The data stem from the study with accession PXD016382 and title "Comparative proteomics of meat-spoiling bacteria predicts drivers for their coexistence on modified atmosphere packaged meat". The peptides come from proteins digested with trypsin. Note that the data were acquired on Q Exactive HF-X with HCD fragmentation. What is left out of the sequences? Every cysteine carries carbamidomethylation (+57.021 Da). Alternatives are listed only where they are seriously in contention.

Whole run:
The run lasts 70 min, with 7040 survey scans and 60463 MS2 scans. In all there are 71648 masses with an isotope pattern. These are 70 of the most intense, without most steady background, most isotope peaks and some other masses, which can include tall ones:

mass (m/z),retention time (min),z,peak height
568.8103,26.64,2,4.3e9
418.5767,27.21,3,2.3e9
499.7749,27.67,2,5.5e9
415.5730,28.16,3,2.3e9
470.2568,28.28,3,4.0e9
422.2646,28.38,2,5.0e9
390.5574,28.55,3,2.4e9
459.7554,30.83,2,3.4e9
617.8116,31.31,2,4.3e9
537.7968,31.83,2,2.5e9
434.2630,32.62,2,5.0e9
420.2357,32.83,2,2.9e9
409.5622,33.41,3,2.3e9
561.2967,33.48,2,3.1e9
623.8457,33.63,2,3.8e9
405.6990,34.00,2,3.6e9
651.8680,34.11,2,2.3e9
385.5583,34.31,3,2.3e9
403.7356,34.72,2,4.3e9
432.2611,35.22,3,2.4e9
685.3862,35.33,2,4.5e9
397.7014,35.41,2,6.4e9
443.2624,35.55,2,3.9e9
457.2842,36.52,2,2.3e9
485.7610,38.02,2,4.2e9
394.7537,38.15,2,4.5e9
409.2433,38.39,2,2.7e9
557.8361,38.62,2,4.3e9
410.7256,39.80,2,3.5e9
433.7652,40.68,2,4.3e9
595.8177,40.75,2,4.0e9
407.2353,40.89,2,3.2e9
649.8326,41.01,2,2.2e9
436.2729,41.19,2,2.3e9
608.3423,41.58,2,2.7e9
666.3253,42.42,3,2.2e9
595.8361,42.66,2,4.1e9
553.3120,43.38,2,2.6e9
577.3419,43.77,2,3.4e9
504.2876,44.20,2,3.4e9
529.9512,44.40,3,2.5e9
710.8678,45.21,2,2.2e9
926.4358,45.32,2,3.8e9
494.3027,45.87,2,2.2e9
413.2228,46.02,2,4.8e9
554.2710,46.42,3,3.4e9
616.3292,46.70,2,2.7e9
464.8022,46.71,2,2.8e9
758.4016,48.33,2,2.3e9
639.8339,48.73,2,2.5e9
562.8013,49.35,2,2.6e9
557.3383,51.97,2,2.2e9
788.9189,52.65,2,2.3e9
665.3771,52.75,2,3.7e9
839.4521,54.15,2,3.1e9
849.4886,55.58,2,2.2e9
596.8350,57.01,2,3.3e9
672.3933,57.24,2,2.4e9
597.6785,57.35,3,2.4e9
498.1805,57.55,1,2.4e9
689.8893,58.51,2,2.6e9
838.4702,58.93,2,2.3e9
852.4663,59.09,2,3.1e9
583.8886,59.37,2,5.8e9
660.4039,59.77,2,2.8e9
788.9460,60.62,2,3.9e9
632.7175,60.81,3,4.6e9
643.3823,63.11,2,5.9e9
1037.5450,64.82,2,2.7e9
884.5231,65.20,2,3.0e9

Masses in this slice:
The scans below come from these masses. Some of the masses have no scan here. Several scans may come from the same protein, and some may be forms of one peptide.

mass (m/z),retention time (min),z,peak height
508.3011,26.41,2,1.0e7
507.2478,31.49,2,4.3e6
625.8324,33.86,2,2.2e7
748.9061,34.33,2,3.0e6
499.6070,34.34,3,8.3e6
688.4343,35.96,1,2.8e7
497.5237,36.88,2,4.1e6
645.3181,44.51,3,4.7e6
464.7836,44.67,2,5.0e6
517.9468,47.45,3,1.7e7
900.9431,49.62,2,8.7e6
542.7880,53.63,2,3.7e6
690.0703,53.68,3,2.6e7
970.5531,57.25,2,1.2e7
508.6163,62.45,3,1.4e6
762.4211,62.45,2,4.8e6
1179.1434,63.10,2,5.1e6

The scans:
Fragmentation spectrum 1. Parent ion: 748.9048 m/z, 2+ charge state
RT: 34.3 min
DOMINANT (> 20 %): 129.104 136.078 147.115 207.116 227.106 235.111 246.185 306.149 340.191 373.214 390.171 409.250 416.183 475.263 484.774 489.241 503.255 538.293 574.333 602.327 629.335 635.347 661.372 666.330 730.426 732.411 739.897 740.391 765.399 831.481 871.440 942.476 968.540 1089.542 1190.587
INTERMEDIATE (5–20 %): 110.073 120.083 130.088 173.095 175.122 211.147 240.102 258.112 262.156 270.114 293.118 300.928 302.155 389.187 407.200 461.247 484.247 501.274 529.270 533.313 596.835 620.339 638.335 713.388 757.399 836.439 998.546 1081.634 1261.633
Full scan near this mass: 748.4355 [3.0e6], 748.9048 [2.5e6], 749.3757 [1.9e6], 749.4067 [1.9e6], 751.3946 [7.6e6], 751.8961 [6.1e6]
Ions assigned: y1 +R 175.122 | y2 +S 262.156 | y5 +SAI 533.313 | y6 +Q 661.372 | y7 +A 732.411 | y8 +V 831.481 | y9 +H 968.540 | y9^2 484.774 | y10 +L 1081.634 | y13^2 +SEQ 713.388 | b4 416.183 | b5 +L 529.270 | b6 +H 666.330 | b7 +V 765.399 | b8 +A 836.439 | y11-17^2 596.835 | b3-18 270.114 | a6 638.335 | parent-18^2 739.897 | parent-17^2 740.391 | Imm-H 110.073
Proposed peptide: ASEQLHVAQSAISR
Conf.: 99%
Alternatives: none in contention
From: LysR family transcriptional regulator (gltC, A0A1D2KXY6)
Likely also present: AYATFANQGAQPEK, 2+, precursor 748.37. Ions: y1 147.115 | b2 235.111 | b3 306.149 | y3 373.214 | b4 407.200 | y4 501.274 | y6 629.335 | y7 757.399 | y8 871.440 | y9 942.476 | y10 1089.542 | y12 1261.633

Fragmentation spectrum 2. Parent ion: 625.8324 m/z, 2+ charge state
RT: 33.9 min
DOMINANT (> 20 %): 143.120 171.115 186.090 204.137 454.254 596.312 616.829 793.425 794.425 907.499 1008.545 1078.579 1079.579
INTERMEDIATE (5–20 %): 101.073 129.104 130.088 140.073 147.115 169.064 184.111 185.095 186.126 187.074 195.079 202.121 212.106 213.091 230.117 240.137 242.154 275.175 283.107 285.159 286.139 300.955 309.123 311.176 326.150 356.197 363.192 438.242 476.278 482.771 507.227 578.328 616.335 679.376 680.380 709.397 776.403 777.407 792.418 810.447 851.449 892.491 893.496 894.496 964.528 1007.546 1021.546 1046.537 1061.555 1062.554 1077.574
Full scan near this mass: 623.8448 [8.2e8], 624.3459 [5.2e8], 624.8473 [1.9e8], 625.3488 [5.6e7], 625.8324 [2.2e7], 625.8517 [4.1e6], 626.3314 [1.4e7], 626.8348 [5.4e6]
Ions assigned: y1 +K 147.115 | y2 +G 204.137 | y3 +A 275.175 | y4 +Y 438.242 | y6 +GT 596.312 | y7 +L 709.397 | y8 +T 810.447 | y9 +P 907.499 | y9^2 454.254 | y10 +N 1021.546 | b2 +QT 230.117 | y1-18 129.104 | y1-17 130.088 | y2-18 186.126 | y8-17 793.425 | b2-18 212.106 | b2-17 213.091 | b3-18 326.150 | a1 101.073 | a2 202.121 | parent-18^2 616.829
Proposed peptide: QTNPTLGTYAGK
Conf.: 99%
Alternatives: none in contention
From: Putative competence-damage inducible protein (cinA, A0A1D2L7N7)

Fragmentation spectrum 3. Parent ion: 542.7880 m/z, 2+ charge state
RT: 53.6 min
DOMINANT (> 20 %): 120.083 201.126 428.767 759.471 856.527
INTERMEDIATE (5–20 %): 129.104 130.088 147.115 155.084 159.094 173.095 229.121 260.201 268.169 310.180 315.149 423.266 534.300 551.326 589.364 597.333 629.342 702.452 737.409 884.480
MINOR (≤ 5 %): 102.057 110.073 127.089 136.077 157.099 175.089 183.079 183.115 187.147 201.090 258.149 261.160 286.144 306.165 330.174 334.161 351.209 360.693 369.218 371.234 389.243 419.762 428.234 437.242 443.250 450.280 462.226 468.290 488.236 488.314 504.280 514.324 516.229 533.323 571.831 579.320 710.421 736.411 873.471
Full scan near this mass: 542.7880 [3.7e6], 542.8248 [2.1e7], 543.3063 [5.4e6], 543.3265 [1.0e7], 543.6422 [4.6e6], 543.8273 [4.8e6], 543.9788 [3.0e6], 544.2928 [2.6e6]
Ions assigned: y1 +K 147.115 | y2 +Y 310.180 | y3 +L 423.266 | y4 +Q 551.326 | y5 +W 737.409 | y6 +F 884.480 | b2 +EA 201.090 | y1-18 129.104 | y1-17 130.088 | y4-17 534.300 | y5-17^2 360.693 | b2-18 183.079 | b4-18 516.229 | a1 102.057 | a2 173.095 | int. WQL 428.234 | Imm-F 120.083 | Imm-Y 136.077 | Imm-W 159.094
Proposed peptide: EAFWQLYK
Conf.: 90%
Alternatives: none in contention
From: Putative competence-damage inducible protein (cinA, A0A1D2L7N7)
Likely also present: DLPGLTVEIK, 2+, precursor 542.82. Ions: b2 229.121 | y2 260.201 | y3 389.243 | y4 488.314 | y5 589.364 | b6 597.333 | y6 702.452 | y7 759.471 | y8 856.527

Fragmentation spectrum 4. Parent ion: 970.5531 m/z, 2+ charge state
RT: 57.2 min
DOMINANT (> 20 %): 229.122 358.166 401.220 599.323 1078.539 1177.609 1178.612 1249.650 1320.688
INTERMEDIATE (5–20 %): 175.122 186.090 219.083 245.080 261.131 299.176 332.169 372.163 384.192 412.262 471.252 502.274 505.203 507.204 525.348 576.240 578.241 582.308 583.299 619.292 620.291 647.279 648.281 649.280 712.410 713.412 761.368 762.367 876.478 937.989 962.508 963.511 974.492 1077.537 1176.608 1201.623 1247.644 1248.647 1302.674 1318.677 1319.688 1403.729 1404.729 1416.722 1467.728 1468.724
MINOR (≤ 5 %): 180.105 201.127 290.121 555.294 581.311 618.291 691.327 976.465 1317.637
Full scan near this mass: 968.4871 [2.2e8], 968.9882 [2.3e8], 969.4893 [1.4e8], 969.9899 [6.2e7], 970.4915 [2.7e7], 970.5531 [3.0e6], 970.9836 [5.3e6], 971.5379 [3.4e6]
Ions assigned: y9 974.492 | y12 +GGL 1201.623 | y13 +T 1302.674 | b2 +AN 186.090 | b3 +L 299.176 | b4 +I 412.262 | b5 +I 525.348
Proposed peptide: ANLIIITGGLGPTQDDLTK
Conf.: 90%
Alternatives: none in contention
From: Putative competence-damage inducible protein (cinA, A0A1D2L7N7)

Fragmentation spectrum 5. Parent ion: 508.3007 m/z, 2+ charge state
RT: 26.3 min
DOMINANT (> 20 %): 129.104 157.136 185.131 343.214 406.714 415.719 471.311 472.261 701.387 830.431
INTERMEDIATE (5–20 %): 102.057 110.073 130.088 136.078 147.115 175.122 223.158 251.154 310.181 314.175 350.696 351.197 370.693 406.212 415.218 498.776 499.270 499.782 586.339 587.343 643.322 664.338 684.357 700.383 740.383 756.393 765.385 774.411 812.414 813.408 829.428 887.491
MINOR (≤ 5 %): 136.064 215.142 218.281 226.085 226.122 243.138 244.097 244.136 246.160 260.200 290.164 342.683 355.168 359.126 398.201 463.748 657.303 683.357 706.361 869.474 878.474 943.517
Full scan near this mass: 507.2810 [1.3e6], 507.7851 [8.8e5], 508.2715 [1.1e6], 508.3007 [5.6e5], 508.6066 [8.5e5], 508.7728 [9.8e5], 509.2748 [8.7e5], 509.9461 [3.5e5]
Ions assigned: y1 +K 147.115 | y2 +I 260.200 | y7 774.411 | y8 +I 887.491 | b4^2 243.138 | b7 +EAA 756.393 | b8 +I 869.474 | y1-18 129.104 | y1-17 130.088 | parent-17^2 499.782 | Imm-E 102.057
Proposed peptide: KIDQEAAIK
Conf.: 90%
Alternatives: none in contention
From: NAD(P)-dependent oxidoreductase (BTBSAS_160032, A0A1D2K1K0)
Likely also present: HLTPQEYK, 2+, precursor 508.27. Ions: b2 251.154 | y2 310.181 | y5 664.338 | b6 706.361 | y6 765.385 | y7 878.474

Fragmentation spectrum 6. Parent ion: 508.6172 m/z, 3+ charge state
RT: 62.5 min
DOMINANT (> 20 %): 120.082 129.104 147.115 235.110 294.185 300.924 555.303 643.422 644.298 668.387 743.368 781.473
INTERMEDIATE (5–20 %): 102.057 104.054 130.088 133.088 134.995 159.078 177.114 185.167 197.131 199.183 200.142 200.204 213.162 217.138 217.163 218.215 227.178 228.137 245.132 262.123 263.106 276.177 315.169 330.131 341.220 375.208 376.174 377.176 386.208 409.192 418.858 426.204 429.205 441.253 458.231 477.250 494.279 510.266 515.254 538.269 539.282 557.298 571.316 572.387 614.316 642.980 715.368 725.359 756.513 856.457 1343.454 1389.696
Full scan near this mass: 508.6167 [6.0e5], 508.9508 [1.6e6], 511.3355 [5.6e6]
Ions assigned: y1 +K 147.115 | y2 +F 294.185 | y3 +F 441.253 | y4 +N 555.303 | y5 +L 668.387 | y6 +I 781.473 | b3 +DAK 315.169 | b4 +A 386.208 | b5 +E 515.254 | b6 +E 644.298 | b7 +V 743.368 | b8 +I 856.457 | y1-18 129.104 | y1-17 130.088 | y2-18 276.177 | y4-17 538.269 | b7-18 725.359 | a2 159.078 | a7 715.368 | int. VI-28 185.167 | int. IL-28 199.183 | int. AK 200.142 | int. VI 213.162 | int. IL 227.178 | int. LN 228.137 | int. NF 262.123 | int. LNF 375.208 | int. NFF 409.192 | int. AEEV 429.205 | int. KAEE 458.231 | Imm-E 102.057 | Imm-F 120.082
Proposed peptide: DAKAEEVILNFFK
Conf.: 99%
Alternatives: none in contention
From: Putative competence-damage inducible protein (cinA, A0A1D2L7N7)

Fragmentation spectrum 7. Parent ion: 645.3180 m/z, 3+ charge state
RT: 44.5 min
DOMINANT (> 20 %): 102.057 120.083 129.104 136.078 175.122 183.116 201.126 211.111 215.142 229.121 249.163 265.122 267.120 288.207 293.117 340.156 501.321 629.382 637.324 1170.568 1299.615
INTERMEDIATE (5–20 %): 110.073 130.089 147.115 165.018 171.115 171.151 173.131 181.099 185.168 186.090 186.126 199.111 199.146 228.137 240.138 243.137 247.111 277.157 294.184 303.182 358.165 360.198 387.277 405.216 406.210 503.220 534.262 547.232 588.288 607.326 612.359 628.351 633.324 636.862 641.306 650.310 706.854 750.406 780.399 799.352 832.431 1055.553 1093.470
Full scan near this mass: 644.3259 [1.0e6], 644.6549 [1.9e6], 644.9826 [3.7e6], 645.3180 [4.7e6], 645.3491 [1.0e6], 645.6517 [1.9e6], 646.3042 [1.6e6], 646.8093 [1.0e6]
Ions assigned: y1 +K 147.115 | y4 +GSN 405.216 | y5 +E 534.262 | y6 +V 633.324 | y7 +F 780.399 | b3^2 +EKY 211.111 | b10 1299.615 | b10^2 650.310 | y1-18 129.104 | y1-17 130.089 | b2-18 240.138 | b10-18^2 641.306 | a1 102.057 | Imm-F 120.083 | Imm-Y 136.078
Proposed peptide: EKYPNIN(+0.98)YEFVEGSNK selected as M+2
Conf.: 45%
Alternatives: EKYPN(+0.98)INYEFVEGSNK selected as M+2, probability 30%
From: LysR family transcriptional regulator (gltC, A0A1D2KXY6), if the peptide is right

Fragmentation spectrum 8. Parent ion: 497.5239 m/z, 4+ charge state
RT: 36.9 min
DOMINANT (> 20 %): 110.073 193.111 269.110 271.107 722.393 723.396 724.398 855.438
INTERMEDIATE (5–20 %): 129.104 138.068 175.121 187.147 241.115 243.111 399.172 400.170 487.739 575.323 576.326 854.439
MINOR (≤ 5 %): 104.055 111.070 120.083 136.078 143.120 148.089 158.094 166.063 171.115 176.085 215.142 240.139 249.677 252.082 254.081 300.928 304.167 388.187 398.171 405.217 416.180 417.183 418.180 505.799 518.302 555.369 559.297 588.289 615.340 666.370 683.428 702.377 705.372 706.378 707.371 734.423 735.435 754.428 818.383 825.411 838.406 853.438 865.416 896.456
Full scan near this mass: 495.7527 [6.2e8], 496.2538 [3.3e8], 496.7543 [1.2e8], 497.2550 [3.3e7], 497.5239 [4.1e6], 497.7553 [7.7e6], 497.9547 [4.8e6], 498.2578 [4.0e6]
Ions assigned: nothing assigned
Proposed peptide: none found

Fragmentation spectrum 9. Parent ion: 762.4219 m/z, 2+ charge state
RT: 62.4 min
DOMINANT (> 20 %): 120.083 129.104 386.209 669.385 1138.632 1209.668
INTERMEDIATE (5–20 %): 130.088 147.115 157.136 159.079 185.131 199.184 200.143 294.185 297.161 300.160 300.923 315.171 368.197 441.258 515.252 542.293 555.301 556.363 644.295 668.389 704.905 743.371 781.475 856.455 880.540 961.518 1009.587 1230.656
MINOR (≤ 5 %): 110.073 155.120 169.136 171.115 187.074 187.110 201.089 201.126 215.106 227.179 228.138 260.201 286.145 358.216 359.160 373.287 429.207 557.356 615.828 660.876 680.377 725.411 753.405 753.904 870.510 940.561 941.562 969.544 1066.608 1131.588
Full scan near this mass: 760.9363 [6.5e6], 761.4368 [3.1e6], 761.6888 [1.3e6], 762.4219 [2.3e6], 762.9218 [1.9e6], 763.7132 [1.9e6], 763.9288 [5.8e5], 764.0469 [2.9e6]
The same neutral mass as scan 6, at another charge and at about the same time. Recurring here: that scan's b7, b8, y1, y2, y3, y4, y5 and y6.
Ions assigned: y1 +K 147.115 | y2 +F 294.185 | y3 +F 441.258 | y4 +N 555.301 | y5 +L 668.389 | y6 +I 781.475 | y7 +V 880.540 | y8 +E 1009.587 | y9 +E 1138.632 | y10 +A 1209.668 | y11^2 +K 669.385 | y12^2 +A 704.905 | b2 +DA 187.074 | b3 +K 315.171 | b4 +A 386.209 | b5 +E 515.252 | b6 +E 644.295 | b7 +V 743.371 | b8 +I 856.455 | b9 +L 969.544 | b10^2 +N 542.293 | b11 +F 1230.656 | b11^2 615.828 | y1-18 129.104 | y1-17 130.088 | y11-17^2 660.876 | b3-18 297.161 | b4-18 368.197 | a2 159.079 | a4 358.216 | parent-17^2 753.904 | int. IL-28 199.184 | int. AK 200.143 | int. AE 201.089 | int. IL 227.179 | int. LN 228.138 | int. AEEV 429.207 | Imm-F 120.083
Proposed peptide: DAKAEEVILNFFK
Conf.: 99%
Alternatives: none in contention
From: Putative competence-damage inducible protein (cinA, A0A1D2L7N7)

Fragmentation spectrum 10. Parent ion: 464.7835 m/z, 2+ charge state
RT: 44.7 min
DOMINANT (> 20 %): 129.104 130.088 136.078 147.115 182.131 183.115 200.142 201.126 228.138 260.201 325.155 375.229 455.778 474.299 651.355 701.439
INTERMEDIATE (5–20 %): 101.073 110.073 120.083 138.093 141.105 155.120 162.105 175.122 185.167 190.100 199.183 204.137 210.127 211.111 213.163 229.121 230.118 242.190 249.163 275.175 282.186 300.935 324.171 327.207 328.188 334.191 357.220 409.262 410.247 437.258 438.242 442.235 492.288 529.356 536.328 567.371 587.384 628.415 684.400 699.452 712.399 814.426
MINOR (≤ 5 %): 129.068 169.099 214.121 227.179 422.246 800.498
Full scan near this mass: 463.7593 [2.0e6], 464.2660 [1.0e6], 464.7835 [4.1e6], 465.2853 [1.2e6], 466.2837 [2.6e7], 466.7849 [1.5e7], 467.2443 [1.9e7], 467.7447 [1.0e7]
Ions assigned: y1 +K 147.115 | y2 +L 260.201 | y3 +D 375.229 | y4 +V 474.299 | y5 +L 587.384 | y7 +VN 800.498 | b2 +QV 228.138 | y1-18 129.104 | y1-17 130.088 | y2-18 242.190 | y3-18 357.220 | y6-17 684.400 | b2-18 210.127 | b2-17 211.111 | b3-18 324.171 | b3-17 325.155 | b4-18 437.258 | b4-17 438.242 | b5-18 536.328 | b6-18 651.355 | a1 101.073 | a2 200.142 | parent-18^2 455.778 | int. LV-28 185.167 | int. DL-28 201.126 | int. LV 213.163 | int. VN 214.121 | int. DL 229.121 | int. VNL 327.207 | int. NLVD 442.235
Proposed peptide: QVNLVDLK
Conf.: 99%
Alternatives: none in contention
From: LysR family transcriptional regulator (gltC, A0A1D2KXY6)

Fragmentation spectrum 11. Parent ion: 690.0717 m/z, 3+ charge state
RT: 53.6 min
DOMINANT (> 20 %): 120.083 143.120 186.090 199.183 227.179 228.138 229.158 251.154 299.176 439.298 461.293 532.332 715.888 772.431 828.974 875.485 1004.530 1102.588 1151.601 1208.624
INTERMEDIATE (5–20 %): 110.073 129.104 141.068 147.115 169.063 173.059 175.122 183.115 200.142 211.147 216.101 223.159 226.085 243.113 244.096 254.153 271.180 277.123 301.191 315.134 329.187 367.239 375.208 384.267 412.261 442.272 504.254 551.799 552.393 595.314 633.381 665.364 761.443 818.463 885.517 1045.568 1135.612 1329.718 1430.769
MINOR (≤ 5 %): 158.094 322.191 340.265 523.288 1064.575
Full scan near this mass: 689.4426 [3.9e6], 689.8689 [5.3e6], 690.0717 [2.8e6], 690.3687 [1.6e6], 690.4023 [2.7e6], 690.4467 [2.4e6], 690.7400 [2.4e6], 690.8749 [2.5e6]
Against scan 4, this peptide measures about 128.10 Da heavier. Shared peaks include that scan's b2, b3 and b4. Moved by the same mass: scan 4's y9 to 1102.588 (y10 here), y12 to 1329.718 (y13 here), y13 to 1430.769 (y14 here).
Ions assigned: y1 +K 147.115 | y9 1045.568 | y9^2 523.288 | y10 +G 1102.588 | y10^2 551.799 | y13 +GGL 1329.718 | y13^2 665.364 | y14 +T 1430.769 | y14^2 715.888 | y15^2 +I 772.431 | y16^2 +I 828.974 | y17^2 +I 885.517 | b2 +AN 186.090 | b3 +L 299.176 | b4 +I 412.261 | y1-18 129.104 | b2-17 169.063 | a2 158.094 | a3 271.180 | a4 384.267 | int. TGG 216.101 | int. GGL 228.138 | int. ITGG 329.187 | int. LII 340.265
Proposed peptide: ANLIIITGGLGPTQDDLTKK
Conf.: 90%
Alternatives: none in contention
From: Putative competence-damage inducible protein (cinA, A0A1D2L7N7)

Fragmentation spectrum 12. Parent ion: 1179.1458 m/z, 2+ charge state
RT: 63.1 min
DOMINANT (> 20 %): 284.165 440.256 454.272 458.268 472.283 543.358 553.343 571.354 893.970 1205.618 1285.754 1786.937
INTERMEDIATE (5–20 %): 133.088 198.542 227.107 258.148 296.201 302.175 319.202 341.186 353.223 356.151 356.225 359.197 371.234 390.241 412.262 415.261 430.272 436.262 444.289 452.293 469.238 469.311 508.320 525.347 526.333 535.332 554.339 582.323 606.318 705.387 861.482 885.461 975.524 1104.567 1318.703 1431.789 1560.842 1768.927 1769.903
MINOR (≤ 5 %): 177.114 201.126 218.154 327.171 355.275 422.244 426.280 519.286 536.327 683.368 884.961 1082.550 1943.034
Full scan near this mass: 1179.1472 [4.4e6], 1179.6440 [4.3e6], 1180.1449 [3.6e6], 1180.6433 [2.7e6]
Ions assigned: y2 +AK 218.154 | y3 +T 319.202 | y4 +A 390.241 | y5 +E 519.286 | y6 +S 606.318 | y7 +V 705.387 | y9 +GV 861.482 | y10 +N 975.524 | y11 +E 1104.567 | y12 +T 1205.618 | y13 +L 1318.703 | y14 +L 1431.789 | y15 +E 1560.842 | y17 +PE 1786.937 | y17^2 893.970 | y19 +GV 1943.034 | b3 +TSL 302.175 | b4 +L 415.261 | b5 +G 472.283 | b6 +V 571.354 | y2-17 201.126 | y17-18 1768.927 | y17-17 1769.903 | y17-18^2 884.961 | y17-17^2 885.461 | b3-18 284.165 | b5-18 454.272 | b6-18 553.343 | a5 444.289 | a6 543.358 | int. PE 227.107 | int. PEE 356.151 | int. ELL 356.225 | int. SLLG 371.234 | int. PEEL 469.238 | int. PEELL 582.323 | int. PEELLT 683.368
Proposed peptide: TSLLGVPEELLTENGVVSEATAK
Conf.: 99%
Alternatives: none in contention
From: Putative competence-damage inducible protein (cinA, A0A1D2L7N7)

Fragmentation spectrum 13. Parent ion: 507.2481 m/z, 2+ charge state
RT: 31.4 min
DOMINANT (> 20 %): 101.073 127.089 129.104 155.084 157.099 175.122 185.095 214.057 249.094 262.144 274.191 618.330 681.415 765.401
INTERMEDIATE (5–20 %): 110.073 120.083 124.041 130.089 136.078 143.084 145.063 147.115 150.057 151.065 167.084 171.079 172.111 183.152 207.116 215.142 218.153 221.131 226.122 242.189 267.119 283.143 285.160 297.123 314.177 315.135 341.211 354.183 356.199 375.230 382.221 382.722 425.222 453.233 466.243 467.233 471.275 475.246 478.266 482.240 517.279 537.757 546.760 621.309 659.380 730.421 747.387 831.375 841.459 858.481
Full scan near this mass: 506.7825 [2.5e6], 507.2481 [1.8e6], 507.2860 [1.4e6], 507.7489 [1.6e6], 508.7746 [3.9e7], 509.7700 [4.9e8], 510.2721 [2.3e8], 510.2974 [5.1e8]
Ions assigned: y1 +R 175.122 | y2 +V 274.191 | y4 +NE 517.279 | y5 +T 618.330 | y6 +F 765.401 | b2 +TM(+15.99) 249.094 | y6-18 747.387 | b2-64 185.095 | parent-64^2 475.246 | Imm-F 120.083
Proposed peptide: TM(+15.99)FTNEVR
Conf.: 99%
Alternatives: none in contention
From: Putative competence-damage inducible protein (cinA, A0A1D2L7N7)

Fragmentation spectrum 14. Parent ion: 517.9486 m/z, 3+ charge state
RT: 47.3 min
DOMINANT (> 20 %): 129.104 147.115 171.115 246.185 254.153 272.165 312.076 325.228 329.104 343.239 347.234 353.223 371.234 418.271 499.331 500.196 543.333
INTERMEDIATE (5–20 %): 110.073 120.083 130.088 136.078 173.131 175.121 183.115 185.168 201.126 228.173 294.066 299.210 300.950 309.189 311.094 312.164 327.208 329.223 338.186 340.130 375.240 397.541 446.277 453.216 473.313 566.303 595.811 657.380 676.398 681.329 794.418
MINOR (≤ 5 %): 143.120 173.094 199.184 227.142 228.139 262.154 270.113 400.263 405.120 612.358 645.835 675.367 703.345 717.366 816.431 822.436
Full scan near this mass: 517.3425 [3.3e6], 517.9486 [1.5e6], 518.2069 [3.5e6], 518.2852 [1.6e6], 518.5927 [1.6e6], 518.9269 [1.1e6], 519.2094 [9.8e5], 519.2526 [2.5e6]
Ions assigned: y1 +R 175.121 | y2 +S 262.154 | y3 +L 375.240 | y4 +A 446.277 | y5 +P 543.333 | y5^2 272.165 | y6 +N 657.380 | b3 +DSH 340.130 | b4 +I 453.216 | b5 +I 566.303 | b6 +D 681.329 | b7 +I 794.418 | Imm-H 110.073
Proposed peptide: DSHIIDITNPALSR
Conf.: 99%
Alternatives: none in contention
From: LysR family transcriptional regulator (gltC, A0A1D2KXY6)

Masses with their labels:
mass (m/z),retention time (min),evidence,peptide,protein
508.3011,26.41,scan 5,KIDQEAAIK,NAD(P)-dependent oxidoreductase (A0A1D2K1K0)
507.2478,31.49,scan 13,TM(+15.99)FTNEVR,cinA
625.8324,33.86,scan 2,QTNPTLGTYAGK,cinA
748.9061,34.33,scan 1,ASEQLHVAQSAISR,gltC
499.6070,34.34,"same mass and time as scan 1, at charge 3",ASEQLHVAQSAISR,gltC
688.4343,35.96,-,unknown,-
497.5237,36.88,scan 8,unknown,-
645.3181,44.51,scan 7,EKYPNIN(+0.98)YEFVEGSNK selected as M+2 (only a guess),"gltC, if the peptide is right"
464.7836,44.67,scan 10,QVNLVDLK,gltC
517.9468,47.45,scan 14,DSHIIDITNPALSR,gltC
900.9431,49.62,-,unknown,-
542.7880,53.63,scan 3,EAFWQLYK,cinA
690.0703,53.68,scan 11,ANLIIITGGLGPTQDDLTKK,cinA
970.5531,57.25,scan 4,ANLIIITGGLGPTQDDLTK,cinA
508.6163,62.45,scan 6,DAKAEEVILNFFK,cinA
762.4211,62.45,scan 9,DAKAEEVILNFFK,cinA
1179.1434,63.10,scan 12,TSLLGVPEELLTENGVVSEATAK,cinA

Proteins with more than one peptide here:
- Scans 1, 10 and 14: 3 peptides of LysR family transcriptional regulator (gltC, A0A1D2KXY6). These scans cover residues 21-34, 181-188 and 253-266 of its 301 residues. Scan 7 may belong here too.
- Scans 2, 3, 4, 6, 9, 11, 12 and 13: 7 peptides of Putative competence-damage inducible protein (cinA, A0A1D2L7N7). These scans cover residues 60-79, 92-104, 159-166, 204-215, 312-334 and 400-407 of its 418 residues.